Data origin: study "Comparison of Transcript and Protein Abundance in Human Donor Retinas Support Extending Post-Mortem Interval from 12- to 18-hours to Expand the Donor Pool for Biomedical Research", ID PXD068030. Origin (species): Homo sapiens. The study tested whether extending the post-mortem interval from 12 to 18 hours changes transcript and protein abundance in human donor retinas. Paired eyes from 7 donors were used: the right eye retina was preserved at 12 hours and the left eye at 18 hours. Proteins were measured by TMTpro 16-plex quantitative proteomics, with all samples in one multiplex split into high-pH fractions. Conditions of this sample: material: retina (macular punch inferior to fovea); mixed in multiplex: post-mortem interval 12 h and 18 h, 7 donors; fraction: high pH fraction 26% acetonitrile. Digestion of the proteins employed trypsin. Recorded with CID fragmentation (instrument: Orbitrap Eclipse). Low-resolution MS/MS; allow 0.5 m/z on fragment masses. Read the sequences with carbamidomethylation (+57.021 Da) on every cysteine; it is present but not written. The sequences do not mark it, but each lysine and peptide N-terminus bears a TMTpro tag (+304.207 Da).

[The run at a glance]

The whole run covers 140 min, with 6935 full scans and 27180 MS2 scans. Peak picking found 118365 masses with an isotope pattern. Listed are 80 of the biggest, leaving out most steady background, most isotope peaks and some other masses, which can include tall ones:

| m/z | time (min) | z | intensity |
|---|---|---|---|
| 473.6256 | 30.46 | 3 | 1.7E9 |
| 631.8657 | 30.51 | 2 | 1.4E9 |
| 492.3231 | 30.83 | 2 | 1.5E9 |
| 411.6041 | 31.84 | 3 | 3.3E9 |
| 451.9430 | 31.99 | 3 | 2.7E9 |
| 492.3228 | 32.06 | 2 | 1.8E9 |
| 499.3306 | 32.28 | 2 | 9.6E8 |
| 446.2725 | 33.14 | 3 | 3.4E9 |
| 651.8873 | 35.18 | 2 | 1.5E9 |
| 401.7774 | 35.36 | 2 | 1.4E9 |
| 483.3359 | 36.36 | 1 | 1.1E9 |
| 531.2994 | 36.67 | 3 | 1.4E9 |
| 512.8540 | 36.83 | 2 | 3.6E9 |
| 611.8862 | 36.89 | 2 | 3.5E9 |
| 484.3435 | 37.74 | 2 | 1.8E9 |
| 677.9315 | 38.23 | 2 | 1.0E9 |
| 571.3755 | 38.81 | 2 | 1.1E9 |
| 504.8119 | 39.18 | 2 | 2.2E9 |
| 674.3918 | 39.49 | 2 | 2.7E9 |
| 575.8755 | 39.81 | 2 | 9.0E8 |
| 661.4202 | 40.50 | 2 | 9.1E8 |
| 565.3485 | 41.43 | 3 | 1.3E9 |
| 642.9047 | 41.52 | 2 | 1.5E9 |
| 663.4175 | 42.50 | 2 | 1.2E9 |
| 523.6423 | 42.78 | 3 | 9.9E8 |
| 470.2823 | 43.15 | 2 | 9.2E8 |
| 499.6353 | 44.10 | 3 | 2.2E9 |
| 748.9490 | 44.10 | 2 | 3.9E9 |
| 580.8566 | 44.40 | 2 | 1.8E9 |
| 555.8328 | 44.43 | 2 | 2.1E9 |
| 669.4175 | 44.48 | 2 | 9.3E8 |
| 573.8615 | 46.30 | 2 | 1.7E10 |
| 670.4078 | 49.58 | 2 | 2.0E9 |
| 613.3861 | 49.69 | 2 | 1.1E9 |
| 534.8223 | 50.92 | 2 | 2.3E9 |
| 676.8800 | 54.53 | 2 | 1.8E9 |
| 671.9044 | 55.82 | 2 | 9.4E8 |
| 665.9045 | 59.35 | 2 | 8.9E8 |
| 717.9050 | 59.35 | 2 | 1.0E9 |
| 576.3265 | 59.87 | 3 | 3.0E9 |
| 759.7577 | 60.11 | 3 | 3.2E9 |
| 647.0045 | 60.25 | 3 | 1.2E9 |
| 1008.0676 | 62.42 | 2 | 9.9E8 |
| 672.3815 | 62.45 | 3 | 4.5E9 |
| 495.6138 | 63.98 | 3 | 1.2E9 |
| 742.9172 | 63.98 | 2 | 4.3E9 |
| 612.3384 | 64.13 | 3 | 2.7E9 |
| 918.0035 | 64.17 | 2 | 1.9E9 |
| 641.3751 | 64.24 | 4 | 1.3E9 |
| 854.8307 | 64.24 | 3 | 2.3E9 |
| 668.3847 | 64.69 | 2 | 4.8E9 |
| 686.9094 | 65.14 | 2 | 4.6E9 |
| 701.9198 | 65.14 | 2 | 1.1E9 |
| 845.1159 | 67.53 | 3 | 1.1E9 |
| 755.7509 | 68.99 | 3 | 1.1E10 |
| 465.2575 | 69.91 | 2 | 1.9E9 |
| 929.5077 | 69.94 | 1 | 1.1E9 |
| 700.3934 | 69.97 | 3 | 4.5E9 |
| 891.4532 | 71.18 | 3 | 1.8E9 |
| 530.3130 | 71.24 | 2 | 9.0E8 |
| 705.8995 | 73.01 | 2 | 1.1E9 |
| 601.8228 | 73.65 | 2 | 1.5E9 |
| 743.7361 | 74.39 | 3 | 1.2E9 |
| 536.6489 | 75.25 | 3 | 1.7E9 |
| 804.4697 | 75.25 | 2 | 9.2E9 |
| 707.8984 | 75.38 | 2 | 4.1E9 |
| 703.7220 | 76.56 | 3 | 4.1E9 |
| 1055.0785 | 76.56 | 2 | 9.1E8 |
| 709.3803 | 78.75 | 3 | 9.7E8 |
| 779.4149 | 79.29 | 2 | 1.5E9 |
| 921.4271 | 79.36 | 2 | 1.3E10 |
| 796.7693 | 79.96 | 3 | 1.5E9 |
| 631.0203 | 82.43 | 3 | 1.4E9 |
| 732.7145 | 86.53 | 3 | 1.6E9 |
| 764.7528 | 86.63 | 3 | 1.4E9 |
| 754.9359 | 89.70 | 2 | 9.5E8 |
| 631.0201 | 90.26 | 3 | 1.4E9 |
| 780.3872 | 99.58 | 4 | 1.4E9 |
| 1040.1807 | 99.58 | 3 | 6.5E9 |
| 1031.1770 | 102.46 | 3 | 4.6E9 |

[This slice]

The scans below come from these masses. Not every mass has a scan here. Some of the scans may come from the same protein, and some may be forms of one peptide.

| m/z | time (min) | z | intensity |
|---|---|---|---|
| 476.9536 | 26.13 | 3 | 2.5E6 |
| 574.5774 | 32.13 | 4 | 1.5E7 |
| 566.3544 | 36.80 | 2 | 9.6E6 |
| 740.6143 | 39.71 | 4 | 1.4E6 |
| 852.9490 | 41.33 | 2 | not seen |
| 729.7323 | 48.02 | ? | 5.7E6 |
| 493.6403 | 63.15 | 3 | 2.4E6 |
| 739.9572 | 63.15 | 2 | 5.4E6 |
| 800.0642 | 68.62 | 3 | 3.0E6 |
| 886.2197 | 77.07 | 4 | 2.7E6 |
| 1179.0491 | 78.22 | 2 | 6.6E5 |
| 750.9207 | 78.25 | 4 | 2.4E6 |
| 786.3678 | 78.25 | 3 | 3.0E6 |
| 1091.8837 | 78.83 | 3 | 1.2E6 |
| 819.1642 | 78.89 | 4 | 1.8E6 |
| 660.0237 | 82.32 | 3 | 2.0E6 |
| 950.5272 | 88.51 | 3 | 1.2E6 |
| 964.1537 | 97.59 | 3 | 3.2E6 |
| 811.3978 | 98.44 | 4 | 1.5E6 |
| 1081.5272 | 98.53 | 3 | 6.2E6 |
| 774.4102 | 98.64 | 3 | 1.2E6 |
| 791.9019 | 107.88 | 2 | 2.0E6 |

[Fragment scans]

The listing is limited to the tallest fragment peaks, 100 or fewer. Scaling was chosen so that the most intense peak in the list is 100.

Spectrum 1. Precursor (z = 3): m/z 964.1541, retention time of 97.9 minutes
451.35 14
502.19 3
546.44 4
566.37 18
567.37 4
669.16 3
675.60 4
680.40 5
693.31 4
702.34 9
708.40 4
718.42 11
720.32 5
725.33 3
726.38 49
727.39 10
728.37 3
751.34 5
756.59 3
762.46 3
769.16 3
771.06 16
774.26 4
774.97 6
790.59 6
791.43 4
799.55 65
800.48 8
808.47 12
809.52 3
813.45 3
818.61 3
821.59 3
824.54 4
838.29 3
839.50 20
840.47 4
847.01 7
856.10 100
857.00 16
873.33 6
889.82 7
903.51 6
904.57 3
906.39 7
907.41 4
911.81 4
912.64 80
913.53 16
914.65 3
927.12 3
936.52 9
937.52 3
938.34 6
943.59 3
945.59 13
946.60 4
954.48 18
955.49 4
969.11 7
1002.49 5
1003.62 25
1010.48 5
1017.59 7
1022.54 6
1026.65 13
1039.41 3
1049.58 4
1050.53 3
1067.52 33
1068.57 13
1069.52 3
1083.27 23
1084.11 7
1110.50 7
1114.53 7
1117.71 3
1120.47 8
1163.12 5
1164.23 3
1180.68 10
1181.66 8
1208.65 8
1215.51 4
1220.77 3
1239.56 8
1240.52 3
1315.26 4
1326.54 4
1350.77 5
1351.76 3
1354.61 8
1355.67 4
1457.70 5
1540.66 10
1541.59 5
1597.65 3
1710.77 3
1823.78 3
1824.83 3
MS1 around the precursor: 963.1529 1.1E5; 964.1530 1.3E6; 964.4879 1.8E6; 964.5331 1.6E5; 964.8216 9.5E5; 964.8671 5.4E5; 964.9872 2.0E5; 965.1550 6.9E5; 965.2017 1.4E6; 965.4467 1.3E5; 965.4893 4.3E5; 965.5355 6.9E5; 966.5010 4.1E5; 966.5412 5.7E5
Ions assigned: y1 +K 451.35, y2 +D 566.37, y3 +C 726.38, y4 +I 839.50, y5 +D 954.48, y6 +L 1067.52, y7 +I 1180.68, y9 +GL 1350.77, b4 693.31, b5 +M 824.54, b8 +NTA 1110.50, b9 +E 1239.56, b10 +D 1354.61, b11 +W 1540.66, b11²⁺ 771.06, b12 +G 1597.65, b12²⁺ 799.55, b13 +L 1710.77, b13²⁺ 856.10, b14²⁺ +I 912.64, b16²⁺ +LD 1026.65, b17²⁺ +I 1083.27, b18²⁺ +C 1163.12, y3-H2O 708.40, y5-H2O 936.52, y6-H2O 1049.58, b7-NH3 1022.54, y2 isotope 567.37, y3 isotope 727.39, y4 isotope 840.47, y5 isotope 955.49, y6 isotope 1068.57, y7 isotope 1181.66, b9 isotope 1240.52, y9 isotope 1351.76, b10 isotope 1355.67, b11 isotope 1541.59
Putative IDs:
1) ATSEMNTAEDWGLILDICDK (prob. 0.99)

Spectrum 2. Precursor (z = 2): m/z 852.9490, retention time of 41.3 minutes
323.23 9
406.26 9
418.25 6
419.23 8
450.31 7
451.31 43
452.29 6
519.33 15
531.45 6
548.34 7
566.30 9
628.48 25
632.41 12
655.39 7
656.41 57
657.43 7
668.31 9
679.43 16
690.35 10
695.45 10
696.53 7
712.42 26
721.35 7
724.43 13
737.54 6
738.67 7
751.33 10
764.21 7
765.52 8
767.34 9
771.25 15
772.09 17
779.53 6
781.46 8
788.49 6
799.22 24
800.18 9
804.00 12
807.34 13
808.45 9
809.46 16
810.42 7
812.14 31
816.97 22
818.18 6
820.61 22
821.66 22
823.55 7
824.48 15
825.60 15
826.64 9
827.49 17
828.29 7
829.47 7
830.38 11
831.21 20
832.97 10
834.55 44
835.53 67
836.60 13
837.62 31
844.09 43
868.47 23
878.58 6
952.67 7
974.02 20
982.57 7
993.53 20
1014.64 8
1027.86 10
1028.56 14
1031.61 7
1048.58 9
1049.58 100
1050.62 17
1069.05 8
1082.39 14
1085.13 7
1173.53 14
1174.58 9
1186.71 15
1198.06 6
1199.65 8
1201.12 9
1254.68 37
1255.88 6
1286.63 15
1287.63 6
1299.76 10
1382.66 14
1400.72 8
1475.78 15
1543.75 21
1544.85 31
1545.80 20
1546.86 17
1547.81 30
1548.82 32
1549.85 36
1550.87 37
Ions assigned: -
Putative IDs: unknown

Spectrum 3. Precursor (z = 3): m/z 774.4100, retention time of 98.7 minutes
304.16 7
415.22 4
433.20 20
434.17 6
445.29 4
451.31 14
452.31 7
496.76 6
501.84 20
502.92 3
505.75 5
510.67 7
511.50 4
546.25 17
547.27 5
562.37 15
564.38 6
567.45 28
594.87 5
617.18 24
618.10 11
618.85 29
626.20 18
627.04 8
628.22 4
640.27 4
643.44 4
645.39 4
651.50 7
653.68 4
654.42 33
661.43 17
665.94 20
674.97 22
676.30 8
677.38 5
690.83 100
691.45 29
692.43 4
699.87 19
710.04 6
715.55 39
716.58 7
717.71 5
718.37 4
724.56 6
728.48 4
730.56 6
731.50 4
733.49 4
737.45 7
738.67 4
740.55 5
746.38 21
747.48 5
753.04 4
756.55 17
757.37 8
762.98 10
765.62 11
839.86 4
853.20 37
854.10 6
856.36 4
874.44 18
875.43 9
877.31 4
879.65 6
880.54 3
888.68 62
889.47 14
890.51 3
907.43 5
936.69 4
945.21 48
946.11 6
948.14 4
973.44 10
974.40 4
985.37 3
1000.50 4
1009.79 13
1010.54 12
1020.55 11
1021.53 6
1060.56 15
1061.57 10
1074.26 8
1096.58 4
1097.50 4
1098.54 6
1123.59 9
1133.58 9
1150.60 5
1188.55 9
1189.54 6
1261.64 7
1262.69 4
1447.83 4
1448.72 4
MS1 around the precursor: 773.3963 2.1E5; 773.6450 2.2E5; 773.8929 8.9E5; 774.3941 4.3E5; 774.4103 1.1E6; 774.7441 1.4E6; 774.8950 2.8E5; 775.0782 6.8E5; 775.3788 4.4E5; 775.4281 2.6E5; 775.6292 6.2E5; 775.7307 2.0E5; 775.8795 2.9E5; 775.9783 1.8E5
Ions assigned: y2 +ER 304.16, y3 +E 433.20, y4 +L 546.25, y5 +A 617.18, y6 +E 746.38, y7 +Q 874.44, y8 +V 973.44, y9 +S 1060.56, y10 +Q 1188.55, y10²⁺ 594.87, y11²⁺ +L 651.50, b3 +EEL 676.30, b6 +SGS 907.43, b7 +L 1020.55, b8 +L 1133.58, b8²⁺ 567.45, b9 +Q 1261.64, b10²⁺ +S 674.97, b11 +V 1447.83, b13²⁺ +QE 853.20, b14²⁺ +A 888.68, b15²⁺ +L 945.21, b16²⁺ +E 1009.79, y3-H2O 415.22, b10-H2O²⁺ 665.94, b11-H2O²⁺ 715.55, y4 isotope 547.27, y5 isotope 618.10, b3 isotope 677.38, y6 isotope 747.48, y7 isotope 875.43, y8 isotope 974.40, b7 isotope 1021.53, y9 isotope 1061.57, y10 isotope 1189.54, b9 isotope 1262.69, b11 isotope 1448.72
Putative IDs:
1) EELSGSLLQSVQEALEER (prob. 0.99)

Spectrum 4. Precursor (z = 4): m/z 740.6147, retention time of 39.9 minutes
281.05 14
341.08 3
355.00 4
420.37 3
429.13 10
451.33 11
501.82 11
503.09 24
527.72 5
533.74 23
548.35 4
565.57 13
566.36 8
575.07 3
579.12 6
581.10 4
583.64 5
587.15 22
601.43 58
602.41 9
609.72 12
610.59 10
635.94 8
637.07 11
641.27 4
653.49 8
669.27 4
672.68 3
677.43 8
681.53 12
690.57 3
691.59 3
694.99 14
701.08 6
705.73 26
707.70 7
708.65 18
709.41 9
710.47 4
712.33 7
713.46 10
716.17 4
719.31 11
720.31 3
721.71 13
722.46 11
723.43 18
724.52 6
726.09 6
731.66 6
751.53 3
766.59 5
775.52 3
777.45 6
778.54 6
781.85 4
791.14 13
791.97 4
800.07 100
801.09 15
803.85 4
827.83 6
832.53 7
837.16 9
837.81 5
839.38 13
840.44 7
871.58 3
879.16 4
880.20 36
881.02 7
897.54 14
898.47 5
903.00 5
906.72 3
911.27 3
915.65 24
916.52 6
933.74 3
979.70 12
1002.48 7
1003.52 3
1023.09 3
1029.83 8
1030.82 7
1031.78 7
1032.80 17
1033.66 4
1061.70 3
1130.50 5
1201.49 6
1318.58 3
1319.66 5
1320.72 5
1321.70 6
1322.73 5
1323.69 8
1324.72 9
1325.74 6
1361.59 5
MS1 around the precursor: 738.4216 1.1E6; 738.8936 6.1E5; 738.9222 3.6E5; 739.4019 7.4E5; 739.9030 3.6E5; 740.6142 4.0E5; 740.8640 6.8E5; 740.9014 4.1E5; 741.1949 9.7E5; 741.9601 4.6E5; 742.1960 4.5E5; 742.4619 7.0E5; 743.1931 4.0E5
Ions assigned: y1 +K 451.33, y5²⁺ 637.07, y8²⁺ +PTQ 800.07, y8³⁺ 533.74, y9²⁺ +C 880.20, y9³⁺ 587.15, y10²⁺ +A 915.65, y11³⁺ +Q 653.49, b2 +EN 548.35, b4 +CM 839.38, b5 +Y 1002.48, b6 +Q 1130.50, b7 +A 1201.49, b7²⁺ 601.43, b8 +C 1361.59, b8²⁺ 681.53, y8-H2O²⁺ 791.14, y11²⁺ or y3-H2O 979.70, b4 isotope 840.44, b5 isotope 1003.52
Putative IDs:
1) ENCMYQACPTQDCNKK (prob. 0.99)

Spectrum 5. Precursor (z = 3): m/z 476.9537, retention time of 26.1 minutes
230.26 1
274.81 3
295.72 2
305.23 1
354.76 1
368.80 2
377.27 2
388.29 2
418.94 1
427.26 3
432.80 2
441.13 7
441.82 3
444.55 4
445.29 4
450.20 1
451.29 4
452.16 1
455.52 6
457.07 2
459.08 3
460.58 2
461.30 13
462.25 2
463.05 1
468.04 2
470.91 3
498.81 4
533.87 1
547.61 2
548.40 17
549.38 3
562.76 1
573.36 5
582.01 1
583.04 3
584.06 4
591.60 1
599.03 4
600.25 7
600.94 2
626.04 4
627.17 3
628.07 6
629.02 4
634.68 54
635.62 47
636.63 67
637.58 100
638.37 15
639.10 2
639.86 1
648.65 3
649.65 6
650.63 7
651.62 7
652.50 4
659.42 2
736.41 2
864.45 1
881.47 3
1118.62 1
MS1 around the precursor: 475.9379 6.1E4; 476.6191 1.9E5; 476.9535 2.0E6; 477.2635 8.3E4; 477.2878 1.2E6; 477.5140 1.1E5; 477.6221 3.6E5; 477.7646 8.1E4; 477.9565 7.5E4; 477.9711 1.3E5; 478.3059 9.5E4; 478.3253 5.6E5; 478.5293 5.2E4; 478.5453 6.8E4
Ions assigned: -
Putative IDs: unassigned

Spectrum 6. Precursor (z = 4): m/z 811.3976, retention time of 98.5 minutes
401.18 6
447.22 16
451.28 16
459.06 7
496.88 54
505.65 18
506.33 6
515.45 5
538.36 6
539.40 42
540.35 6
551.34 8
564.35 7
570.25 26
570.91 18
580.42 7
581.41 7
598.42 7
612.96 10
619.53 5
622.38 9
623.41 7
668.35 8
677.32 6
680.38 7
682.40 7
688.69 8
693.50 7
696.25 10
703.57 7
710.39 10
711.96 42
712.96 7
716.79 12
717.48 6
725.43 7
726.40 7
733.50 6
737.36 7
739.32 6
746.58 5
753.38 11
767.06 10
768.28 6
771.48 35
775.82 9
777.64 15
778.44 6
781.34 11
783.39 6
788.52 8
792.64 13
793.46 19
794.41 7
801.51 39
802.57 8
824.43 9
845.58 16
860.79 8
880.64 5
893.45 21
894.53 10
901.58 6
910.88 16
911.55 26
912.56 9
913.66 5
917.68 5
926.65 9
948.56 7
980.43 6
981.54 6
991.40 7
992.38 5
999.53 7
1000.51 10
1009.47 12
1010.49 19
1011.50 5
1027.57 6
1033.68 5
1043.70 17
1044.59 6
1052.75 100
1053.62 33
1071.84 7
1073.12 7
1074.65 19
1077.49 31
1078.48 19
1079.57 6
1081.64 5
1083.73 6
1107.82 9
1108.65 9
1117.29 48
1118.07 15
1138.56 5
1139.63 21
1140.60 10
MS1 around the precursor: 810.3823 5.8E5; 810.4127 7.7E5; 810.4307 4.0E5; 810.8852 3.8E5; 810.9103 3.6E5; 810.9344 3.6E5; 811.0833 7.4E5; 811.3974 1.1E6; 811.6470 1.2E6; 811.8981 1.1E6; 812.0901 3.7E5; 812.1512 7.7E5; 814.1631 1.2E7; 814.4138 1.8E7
Ions assigned: y3 +PER 401.18, y8 980.43, y9 +P 1077.49, y9²⁺ 539.40, y10²⁺ +F 612.96, y12²⁺ +PT 711.96, y13²⁺ +M 777.64, y18²⁺ 1052.75, y19²⁺ +E 1117.29, b4 753.38, b5 +A 824.43, b6 +S 911.55, b7 +V 1010.49, b8 +E 1139.63, b13²⁺ 845.58, b14²⁺ +M 910.88, b6-H2O 893.45, b17-H2O²⁺ 1074.65, b6-H2O isotope 894.53, b6 isotope 912.56, b7 isotope 1011.50, y9 isotope 1078.48, b8 isotope 1140.60
Putative IDs:
1) YLGDASVEPDPLQMPTFPPDYGFPER (prob. 0.99)

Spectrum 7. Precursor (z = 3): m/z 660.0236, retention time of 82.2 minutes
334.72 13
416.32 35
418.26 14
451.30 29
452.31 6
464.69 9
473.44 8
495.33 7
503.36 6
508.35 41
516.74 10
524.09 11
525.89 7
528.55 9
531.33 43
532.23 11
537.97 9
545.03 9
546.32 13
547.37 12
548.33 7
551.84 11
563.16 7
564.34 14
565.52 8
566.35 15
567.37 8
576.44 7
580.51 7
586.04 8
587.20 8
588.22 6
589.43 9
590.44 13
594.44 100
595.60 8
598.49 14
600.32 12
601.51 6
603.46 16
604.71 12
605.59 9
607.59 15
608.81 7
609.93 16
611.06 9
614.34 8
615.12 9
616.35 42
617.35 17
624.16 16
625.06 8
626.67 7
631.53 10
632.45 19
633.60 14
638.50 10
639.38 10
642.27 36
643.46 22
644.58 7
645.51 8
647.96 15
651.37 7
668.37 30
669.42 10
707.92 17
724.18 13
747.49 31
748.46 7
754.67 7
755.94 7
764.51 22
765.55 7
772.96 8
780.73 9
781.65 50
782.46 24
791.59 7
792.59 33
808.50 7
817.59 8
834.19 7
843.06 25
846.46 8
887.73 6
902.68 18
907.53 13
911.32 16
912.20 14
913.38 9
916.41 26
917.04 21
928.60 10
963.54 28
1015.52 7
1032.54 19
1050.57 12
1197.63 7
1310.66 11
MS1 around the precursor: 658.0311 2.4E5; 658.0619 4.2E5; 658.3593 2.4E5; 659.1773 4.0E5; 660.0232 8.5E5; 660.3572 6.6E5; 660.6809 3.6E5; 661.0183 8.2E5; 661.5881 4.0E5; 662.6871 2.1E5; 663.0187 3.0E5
Ions assigned: y4 416.32, y5 +D 531.33, y6 +H 668.37, y6²⁺ 334.72, y8 +FL 928.60, y8²⁺ 464.69, y9 +S 1015.52, y9²⁺ 508.35, y11²⁺ +TD 616.35, b1 +L 418.26, b3 +IT 632.45, b4 +D 747.49, b6 +TD 963.54, b7 +S 1050.57, b7²⁺ 525.89, b8 +F 1197.63, b9 +L 1310.66, b12²⁺ +HDA 817.59, b14²⁺ +GL 902.68, y6-NH3 651.37, b7-H2O 1032.54, b8-H2O²⁺ 590.44, b12-H2O²⁺ 808.50, a2 503.36, y5 isotope 532.23, y6 isotope 669.42, b4 isotope 748.46
Putative IDs:
1) LITDTDSFLHDAGLR (prob. 0.99)

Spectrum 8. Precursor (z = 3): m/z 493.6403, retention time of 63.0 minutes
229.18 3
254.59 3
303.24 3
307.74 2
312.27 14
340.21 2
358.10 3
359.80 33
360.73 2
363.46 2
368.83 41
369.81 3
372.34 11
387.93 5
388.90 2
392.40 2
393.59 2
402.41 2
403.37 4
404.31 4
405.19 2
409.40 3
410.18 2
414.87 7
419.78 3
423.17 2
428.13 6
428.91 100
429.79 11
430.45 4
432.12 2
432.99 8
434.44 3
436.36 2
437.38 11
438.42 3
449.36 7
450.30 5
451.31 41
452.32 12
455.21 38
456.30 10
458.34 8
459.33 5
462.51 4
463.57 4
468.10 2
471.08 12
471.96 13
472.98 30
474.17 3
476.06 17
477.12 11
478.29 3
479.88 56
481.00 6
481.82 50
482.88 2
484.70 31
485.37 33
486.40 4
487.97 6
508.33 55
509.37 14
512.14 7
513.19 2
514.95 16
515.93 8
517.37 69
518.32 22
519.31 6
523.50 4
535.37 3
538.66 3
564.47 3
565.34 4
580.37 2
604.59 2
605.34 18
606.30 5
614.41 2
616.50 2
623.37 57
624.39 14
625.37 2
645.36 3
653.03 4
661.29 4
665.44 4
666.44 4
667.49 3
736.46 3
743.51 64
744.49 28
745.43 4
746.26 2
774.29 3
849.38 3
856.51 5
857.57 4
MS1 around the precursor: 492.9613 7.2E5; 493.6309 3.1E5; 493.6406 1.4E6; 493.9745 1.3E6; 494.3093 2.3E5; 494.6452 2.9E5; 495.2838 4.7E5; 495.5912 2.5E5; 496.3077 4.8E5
Ions assigned: y1 +K 451.31, y2 +G 508.33, y3 +D 623.37, y3²⁺ 312.27, y4 +L 736.46, y4²⁺ 368.83, b4 743.51, b4²⁺ 372.34, b5 +L 856.51, b5²⁺ 428.91, b7²⁺ +DG 514.95, y3-H2O 605.34, y1 isotope 452.32, y2 isotope 509.37, y3 isotope 624.39, b4 isotope 744.49
Putative IDs:
1) EPLVLDGK (prob. 0.95)

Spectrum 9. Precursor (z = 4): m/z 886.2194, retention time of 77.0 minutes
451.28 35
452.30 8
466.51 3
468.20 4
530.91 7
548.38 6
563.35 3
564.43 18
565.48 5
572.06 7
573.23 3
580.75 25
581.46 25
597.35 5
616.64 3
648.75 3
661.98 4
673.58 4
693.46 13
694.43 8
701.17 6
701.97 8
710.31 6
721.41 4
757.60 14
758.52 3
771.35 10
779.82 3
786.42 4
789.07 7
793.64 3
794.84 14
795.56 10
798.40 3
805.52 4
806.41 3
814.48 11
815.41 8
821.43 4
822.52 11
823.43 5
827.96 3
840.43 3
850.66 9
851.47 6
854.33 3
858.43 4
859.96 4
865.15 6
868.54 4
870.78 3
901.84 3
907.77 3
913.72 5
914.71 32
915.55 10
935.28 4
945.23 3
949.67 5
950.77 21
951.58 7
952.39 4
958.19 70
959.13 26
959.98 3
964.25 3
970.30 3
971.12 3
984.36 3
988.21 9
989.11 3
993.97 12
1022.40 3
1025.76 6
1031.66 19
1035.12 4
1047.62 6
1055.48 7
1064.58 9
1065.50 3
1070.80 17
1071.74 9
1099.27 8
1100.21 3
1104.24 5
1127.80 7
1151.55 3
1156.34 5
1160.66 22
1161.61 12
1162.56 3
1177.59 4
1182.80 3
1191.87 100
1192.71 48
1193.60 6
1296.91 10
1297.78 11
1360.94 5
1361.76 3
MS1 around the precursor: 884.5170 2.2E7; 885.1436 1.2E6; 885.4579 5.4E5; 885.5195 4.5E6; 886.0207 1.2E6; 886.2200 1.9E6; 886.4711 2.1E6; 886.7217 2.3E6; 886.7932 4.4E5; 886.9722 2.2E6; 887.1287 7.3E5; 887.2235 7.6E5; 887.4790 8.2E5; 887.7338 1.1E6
Ions assigned: y1 +K 451.28, y2 +L 564.43, y3 +E 693.46, y4 +E 822.52, y7 +PLQ 1160.66, y14²⁺ 814.48, y27³⁺ 988.21, b10²⁺ 757.60, b12²⁺ +GE 850.66, b14²⁺ +GA 914.71, b15²⁺ +S 958.19, b18²⁺ +PGA 1070.80, b19²⁺ +G 1099.27, b22²⁺ +GGA 1191.87, b24²⁺ +PL 1296.91, b2-H2O 563.35, y2 isotope 565.48, y4 isotope 823.43, y7 isotope 1161.61
Putative IDs:
1) FEPPREPGWLGEGASPGAGGGAPLQEELK (prob. 0.99)

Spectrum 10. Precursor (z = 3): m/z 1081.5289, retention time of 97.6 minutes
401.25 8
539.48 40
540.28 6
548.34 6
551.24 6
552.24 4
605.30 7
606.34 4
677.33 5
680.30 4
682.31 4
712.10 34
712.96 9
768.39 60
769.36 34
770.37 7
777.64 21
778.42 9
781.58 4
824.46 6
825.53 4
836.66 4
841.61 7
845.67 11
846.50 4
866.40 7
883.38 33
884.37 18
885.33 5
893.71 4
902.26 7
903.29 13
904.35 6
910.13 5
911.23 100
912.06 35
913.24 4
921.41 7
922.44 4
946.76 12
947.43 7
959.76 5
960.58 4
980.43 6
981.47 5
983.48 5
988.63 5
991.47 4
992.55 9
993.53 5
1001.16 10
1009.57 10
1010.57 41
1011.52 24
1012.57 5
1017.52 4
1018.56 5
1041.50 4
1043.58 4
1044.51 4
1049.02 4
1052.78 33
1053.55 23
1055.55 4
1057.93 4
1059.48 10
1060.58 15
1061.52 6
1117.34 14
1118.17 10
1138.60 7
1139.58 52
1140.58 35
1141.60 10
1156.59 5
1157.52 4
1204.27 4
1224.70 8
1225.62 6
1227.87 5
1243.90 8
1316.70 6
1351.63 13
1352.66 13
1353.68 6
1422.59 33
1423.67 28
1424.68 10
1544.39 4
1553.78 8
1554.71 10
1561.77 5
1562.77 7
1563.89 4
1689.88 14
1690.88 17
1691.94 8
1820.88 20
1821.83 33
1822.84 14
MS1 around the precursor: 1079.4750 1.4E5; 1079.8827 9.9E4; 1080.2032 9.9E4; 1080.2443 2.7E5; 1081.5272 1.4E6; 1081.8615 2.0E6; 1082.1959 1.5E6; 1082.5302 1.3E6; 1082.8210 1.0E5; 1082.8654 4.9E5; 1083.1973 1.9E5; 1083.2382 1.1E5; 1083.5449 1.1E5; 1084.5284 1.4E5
The same neutral mass as scan 6, at another charge. Recurring here: scan 6's b14²⁺, y3, y8, y9²⁺, y12²⁺, y13²⁺, y18²⁺ and y19²⁺.
Ions assigned: y3 +PER 401.25, y4 +F 548.34, y5 +G 605.30, y6 +Y 768.39, y7 +D 883.38, y8 +P 980.43, y9²⁺ +P 539.48, y10 +F 1224.70, y12 +PT 1422.59, y12²⁺ 712.10, y13 +M 1553.78, y13²⁺ 777.64, y14²⁺ +Q 841.61, y16²⁺ +PL 946.76, y18²⁺ +PD 1052.78, y19²⁺ +E 1117.34, b5 824.46, b7 +SV 1010.57, b8 +E 1139.58, b10 +PD 1351.63, b12 +PL 1561.77, b13 +Q 1689.88, b13²⁺ 845.67, b14 +M 1820.88, b14²⁺ 911.23, y7-NH3 866.40, y9-H2O 1059.48, b7-H2O 992.55, b16-H2O²⁺ 1001.16, y6 isotope 769.36, b5 isotope 825.53, y7 isotope 884.37, b7-H2O isotope 993.53, b7 isotope 1011.52, b8 isotope 1140.58, y10 isotope 1225.62, b10 isotope 1352.66, y12 isotope 1423.67, b13 isotope 1690.88
Putative IDs:
1) YLGDASVEPDPLQMPTFPPDYGFPER (prob. 0.99)

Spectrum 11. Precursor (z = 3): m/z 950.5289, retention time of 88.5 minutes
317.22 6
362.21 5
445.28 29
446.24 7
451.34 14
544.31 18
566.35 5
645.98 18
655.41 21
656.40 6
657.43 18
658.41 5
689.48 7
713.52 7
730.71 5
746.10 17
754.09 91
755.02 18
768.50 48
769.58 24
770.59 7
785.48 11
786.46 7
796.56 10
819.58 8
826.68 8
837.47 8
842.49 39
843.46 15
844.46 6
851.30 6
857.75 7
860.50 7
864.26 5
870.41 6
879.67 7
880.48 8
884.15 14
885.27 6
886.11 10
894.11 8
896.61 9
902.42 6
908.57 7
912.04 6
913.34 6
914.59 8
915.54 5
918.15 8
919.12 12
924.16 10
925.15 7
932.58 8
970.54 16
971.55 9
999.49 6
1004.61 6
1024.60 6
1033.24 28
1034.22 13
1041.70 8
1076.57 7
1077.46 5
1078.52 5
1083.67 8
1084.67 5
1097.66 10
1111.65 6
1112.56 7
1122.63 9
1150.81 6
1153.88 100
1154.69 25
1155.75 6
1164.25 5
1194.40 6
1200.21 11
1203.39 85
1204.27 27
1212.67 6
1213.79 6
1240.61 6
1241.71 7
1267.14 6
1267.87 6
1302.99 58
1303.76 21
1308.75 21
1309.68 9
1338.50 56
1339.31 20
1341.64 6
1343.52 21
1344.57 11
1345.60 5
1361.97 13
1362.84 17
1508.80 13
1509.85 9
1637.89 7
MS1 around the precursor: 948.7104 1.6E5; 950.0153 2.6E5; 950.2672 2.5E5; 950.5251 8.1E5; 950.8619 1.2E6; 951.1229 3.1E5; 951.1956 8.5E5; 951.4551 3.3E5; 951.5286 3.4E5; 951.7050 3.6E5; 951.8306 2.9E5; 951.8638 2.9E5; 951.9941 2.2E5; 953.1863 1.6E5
Ions assigned: y3 +AAR 317.22, y4 +Q 445.28, y5 +V 544.31, y6 +L 657.43, y7 +Q 785.48, y8 +G 842.49, y9 +Q 970.54, y10 +L 1083.67, y11 +E 1212.67, y12 +E 1341.64, y19²⁺ 1041.70, b1 +G 362.21, b4 +PPV 655.41, b5 +L 768.50, b8 +PEQ 1122.63, b10 +SV 1308.75, b12 +SI 1508.80, b13 +E 1637.89, b13²⁺ 819.58, b14²⁺ +E 884.15, b16²⁺ +LQ 1004.61, b17²⁺ +G 1033.24, b19²⁺ +QL 1153.88, b20²⁺ +V 1203.39, b22²⁺ +QA 1302.99, b23²⁺ +A 1338.50, b12-H2O²⁺ 746.10, y4 isotope 446.24, b4 isotope 656.40, y6 isotope 658.41, b5 isotope 769.58, y7 isotope 786.46, y8 isotope 843.46, y9 isotope 971.55, y10 isotope 1084.67, y11 isotope 1213.79, b10 isotope 1309.68, b12 isotope 1509.85
Putative IDs:
1) GPPVLPEQSVSIEELQGQLVQAAR (prob. 0.99)

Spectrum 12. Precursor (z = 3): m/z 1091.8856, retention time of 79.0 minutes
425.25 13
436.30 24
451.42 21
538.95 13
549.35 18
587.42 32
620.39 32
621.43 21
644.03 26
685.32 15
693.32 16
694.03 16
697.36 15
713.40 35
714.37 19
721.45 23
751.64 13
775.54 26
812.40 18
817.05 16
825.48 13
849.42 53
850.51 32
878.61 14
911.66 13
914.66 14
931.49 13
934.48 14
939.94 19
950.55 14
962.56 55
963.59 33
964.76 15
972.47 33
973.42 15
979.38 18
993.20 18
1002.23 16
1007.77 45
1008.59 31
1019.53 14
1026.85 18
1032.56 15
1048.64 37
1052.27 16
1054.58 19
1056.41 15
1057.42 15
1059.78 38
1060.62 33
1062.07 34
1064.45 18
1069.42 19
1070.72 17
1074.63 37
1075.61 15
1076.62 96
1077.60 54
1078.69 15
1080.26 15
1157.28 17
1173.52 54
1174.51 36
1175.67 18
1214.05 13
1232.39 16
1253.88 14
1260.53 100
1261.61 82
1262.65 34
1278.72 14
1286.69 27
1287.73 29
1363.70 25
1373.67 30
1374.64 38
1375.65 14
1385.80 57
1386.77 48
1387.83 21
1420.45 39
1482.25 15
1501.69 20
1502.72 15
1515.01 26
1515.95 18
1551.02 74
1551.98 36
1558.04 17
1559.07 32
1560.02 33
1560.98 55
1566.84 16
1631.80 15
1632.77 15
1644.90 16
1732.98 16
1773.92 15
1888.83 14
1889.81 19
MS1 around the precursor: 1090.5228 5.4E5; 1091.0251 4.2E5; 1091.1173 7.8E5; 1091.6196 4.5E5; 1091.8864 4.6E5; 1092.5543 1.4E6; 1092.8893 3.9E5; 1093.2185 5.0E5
Ions assigned: y3 +IHR 425.25, y5 +CQ 713.40, y6 +V 812.40, y7 +C 972.47, y9 +SN 1173.52, y10 +S 1260.53, y11 +L 1373.67, y12 +Q 1501.69, y12²⁺ 751.64, y15 +EEE 1888.83, b1 +M 436.30, b2 +L 549.35, b3 +A 620.39, b4 +T 721.45, b5 +Q 849.42, b6 +L 962.56, b7 +N 1076.62, b9 +PL 1286.69, b10 +V 1385.80, b15²⁺ 1007.77, y8-NH3 1069.42, y5 isotope 714.37, b5 isotope 850.51, b6 isotope 963.59, y7 isotope 973.42, b7 isotope 1077.60, y9 isotope 1174.51, y10 isotope 1261.61, b10 isotope 1386.77, y12 isotope 1502.72, y15 isotope 1889.81
Putative IDs:
1) MLATQLNPLVEEEQLSSNCVCQIHR (prob. 0.99)

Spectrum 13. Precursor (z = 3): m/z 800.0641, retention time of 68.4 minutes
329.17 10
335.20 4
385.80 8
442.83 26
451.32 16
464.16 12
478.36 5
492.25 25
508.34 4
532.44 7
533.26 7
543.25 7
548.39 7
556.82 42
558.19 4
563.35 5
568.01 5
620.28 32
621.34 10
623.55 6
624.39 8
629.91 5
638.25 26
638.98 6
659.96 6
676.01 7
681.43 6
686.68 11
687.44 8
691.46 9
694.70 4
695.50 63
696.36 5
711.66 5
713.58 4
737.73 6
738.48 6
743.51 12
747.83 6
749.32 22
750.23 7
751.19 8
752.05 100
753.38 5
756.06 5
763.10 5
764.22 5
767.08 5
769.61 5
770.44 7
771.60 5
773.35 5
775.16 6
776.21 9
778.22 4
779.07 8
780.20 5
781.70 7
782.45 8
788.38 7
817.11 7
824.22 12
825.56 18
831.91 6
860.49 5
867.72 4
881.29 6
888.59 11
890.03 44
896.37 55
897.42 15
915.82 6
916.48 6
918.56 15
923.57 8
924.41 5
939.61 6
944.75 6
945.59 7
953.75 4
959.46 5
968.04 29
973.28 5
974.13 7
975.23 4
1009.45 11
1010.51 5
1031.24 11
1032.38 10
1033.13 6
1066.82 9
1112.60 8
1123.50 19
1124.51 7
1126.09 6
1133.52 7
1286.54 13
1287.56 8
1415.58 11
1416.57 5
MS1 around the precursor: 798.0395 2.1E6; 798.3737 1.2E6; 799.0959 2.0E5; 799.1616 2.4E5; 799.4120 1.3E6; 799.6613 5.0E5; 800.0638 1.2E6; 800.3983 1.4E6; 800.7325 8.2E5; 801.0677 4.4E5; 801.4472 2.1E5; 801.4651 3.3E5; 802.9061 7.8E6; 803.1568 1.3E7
Ions assigned: y2 +CR 335.20, y3 +E 464.16, y4 +V 563.35, y5 +G 620.28, y6 +E 749.32, y7 +F 896.37, y8 +I 1009.45, y9 +N 1123.50, y10 +Y 1286.54, y11 +E 1415.58, b2 +TH 543.25, b3²⁺ +N 329.17, b4 +L 770.44, b5²⁺ +N 442.83, b6²⁺ +V 492.25, b7²⁺ +E 556.82, b8²⁺ +Y 638.25, b9²⁺ +N 695.50, b10²⁺ +I 752.05, b11²⁺ +F 825.56, b12²⁺ +E 890.03, b13²⁺ +G 918.56, b14²⁺ +V 968.04, b4-NH3 753.38, y5 isotope 621.34, y6 isotope 750.23, y7 isotope 897.42, y8 isotope 1010.51, y9 isotope 1124.51, y10 isotope 1287.56, y11 isotope 1416.57
Putative IDs:
1) THNLNVEYNIFEGVECR (prob. 0.99)

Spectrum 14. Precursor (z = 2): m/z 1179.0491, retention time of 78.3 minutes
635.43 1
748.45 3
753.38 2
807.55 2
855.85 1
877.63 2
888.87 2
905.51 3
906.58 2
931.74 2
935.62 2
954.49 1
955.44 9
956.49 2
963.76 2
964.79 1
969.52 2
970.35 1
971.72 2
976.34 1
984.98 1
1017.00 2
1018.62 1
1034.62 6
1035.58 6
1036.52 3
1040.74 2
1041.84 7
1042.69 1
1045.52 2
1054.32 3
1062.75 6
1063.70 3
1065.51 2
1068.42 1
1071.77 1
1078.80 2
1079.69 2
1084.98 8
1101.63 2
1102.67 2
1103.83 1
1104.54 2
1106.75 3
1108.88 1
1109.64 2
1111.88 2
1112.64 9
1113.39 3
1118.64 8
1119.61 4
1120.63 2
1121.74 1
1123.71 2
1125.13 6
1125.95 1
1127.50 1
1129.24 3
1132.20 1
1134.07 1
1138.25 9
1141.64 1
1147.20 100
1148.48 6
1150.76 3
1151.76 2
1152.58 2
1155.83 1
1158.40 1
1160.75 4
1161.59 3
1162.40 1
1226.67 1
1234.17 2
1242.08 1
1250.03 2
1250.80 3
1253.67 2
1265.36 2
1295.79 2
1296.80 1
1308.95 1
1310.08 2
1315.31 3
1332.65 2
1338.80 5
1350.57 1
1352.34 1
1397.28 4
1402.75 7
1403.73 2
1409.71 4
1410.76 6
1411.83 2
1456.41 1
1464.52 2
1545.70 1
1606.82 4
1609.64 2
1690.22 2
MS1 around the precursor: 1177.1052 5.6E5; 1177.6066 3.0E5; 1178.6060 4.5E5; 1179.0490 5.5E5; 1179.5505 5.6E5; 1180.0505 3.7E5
Ions assigned: y6 748.45, y8 +YE 1040.74, y11 +SQM[+15.9949] 1402.75, b5 955.44, b5 isotope 956.49, y11 isotope 1403.73
Putative IDs:
1) CQCSDSQM[+15.9949]YEIFSIIR (prob. 0.90)

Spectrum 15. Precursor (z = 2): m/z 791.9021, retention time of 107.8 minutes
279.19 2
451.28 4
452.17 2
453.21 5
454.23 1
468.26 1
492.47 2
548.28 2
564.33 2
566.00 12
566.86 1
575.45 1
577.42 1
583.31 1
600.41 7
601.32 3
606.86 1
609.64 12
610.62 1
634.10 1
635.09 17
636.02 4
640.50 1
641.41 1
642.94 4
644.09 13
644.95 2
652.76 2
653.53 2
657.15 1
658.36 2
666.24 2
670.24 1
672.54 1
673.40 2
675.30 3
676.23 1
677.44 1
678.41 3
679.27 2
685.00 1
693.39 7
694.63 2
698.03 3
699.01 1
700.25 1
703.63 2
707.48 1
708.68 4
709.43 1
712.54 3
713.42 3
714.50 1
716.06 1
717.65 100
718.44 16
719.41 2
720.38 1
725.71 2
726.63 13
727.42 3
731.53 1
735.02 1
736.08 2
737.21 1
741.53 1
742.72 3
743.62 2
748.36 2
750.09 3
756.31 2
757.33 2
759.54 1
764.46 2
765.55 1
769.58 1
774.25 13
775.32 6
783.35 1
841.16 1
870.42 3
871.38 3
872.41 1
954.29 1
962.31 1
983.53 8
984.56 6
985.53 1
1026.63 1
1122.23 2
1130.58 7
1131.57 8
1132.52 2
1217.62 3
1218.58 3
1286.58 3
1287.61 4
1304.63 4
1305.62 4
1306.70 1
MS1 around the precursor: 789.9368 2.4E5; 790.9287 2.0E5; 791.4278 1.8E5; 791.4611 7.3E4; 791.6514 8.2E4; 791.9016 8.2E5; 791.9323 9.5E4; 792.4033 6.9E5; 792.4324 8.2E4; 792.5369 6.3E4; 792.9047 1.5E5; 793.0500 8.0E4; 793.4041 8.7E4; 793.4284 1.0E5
Ions assigned: y2 +FL 279.19, y4 +SS 453.21, y5 +F 600.41, y6 +L 713.42, y8 +GT 871.38, b5 870.42, b6 +L 983.53, b7 +F 1130.58, b8 +S 1217.62, b9 +S 1304.63, b9-H2O 1286.58, y4 isotope 454.23, y5 isotope 601.32, y6 isotope 714.50, y8 isotope 872.41, b6 isotope 984.56, b8 isotope 1218.58
Putative IDs:
1) YDEGTLFSSFL (prob. 0.90)

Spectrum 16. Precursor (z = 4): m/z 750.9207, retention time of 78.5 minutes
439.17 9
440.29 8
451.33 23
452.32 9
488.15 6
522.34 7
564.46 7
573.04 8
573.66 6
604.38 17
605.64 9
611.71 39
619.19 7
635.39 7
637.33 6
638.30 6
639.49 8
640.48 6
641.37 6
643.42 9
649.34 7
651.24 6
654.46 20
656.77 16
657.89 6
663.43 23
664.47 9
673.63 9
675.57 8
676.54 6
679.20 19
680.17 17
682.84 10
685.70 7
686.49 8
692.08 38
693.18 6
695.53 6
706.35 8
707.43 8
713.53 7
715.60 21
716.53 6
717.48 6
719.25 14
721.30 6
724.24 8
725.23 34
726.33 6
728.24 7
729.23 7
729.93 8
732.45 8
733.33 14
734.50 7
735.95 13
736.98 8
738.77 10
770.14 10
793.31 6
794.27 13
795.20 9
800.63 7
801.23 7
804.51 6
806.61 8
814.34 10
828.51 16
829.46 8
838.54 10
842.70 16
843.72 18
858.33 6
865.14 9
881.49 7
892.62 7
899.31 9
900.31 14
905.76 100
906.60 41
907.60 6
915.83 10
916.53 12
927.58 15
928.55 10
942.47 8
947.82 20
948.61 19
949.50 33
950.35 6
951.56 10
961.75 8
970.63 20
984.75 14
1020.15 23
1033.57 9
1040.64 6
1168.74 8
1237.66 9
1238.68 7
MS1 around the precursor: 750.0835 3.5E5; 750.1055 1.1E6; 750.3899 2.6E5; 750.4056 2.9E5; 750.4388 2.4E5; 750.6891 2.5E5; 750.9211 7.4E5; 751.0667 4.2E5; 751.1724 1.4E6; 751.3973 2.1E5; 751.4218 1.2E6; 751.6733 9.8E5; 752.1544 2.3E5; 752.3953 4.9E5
Ions assigned: y6 715.60, y7 +L 828.51, y8 +V 927.58, y9 +L 1040.64, y10 +Q 1168.74, y14²⁺ 984.75, b3 +QLE 675.57, b4 +E 804.51, b5 +T 905.76, b6 +Q 1033.57, b8²⁺ +HD 643.42, b12³⁺ 692.08, b13³⁺ +V 725.23, y6 isotope 716.53, y7 isotope 829.46, b5 isotope 906.60, y8 isotope 928.55
Putative IDs:
1) QLEETQHDKDQLVLNIEALR (prob. 0.99)

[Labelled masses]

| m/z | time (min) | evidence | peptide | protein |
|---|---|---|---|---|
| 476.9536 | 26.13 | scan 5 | unknown | - |
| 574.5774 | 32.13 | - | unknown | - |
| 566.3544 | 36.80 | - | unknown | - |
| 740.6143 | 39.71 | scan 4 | ENCMYQACPTQDCNKK | RPA1 |
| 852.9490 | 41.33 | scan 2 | unknown | - |
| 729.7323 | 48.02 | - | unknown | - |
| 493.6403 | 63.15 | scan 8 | EPLVLDGK | MAP4K2 |
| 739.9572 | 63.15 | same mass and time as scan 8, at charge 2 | EPLVLDGK | MAP4K2 |
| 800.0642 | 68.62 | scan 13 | THNLNVEYNIFEGVECR | DPYSL4 |
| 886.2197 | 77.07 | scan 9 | FEPPREPGWLGEGASPGAGGGAPLQEELK | MTCL1 (or a close relative) |
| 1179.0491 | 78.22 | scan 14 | CQCSDSQM[+15.9949]YEIFSIIR | DPYSL4 |
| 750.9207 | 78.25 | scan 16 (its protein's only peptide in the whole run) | QLEETQHDKDQLVLNIEALR | PPFIA1 (rests on one peptide) |
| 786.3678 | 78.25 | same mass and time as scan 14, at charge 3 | CQCSDSQM[+15.9949]YEIFSIIR | DPYSL4 |
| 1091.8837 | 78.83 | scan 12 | MLATQLNPLVEEEQLSSNCVCQIHR | RPA1 |
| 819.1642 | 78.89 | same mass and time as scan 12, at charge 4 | MLATQLNPLVEEEQLSSNCVCQIHR | RPA1 |
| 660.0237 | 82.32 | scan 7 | LITDTDSFLHDAGLR | MTCL1 (or a close relative) |
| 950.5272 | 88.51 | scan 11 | GPPVLPEQSVSIEELQGQLVQAAR | MTCL1 |
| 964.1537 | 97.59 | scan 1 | ATSEMNTAEDWGLILDICDK | STAM |
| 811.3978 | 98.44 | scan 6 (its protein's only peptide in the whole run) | YLGDASVEPDPLQMPTFPPDYGFPER | NDUFB7 (rests on one peptide) |
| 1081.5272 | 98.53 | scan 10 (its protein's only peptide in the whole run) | YLGDASVEPDPLQMPTFPPDYGFPER | NDUFB7 (rests on one peptide) |
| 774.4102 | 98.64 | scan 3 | EELSGSLLQSVQEALEER | MAP4K2 |
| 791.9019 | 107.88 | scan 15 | YDEGTLFSSFL | CADPS |

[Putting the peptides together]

- Scans 3 and 8: 2 peptides of Mitogen-activated protein kinase kinase kinase kinase 2 (MAP4K2, Q12851). These scans cover residues 362-379 and 652-659 of its 820 residues.
- Scans 4 and 12: 2 peptides of Replication protein A 70 kDa DNA-binding subunit (RPA1, P27694). These scans cover residues 57-81 and 474-489 of its 616 residues.
- Scans 7, 9 and 11: 3 peptides of Isoform 3 of Microtubule cross-linking factor 1 (MTCL1, Q9Y4B5-3). These scans cover residues 311-339, 471-485 and 632-655 of its 1586 residues. 2 of the peptides could also come from a close relative.
- Scans 13 and 14: 2 peptides of Dihydropyrimidinase-related protein 4 (DPYSL4, O14531). These scans cover residues 174-189 and 424-440 of its 572 residues.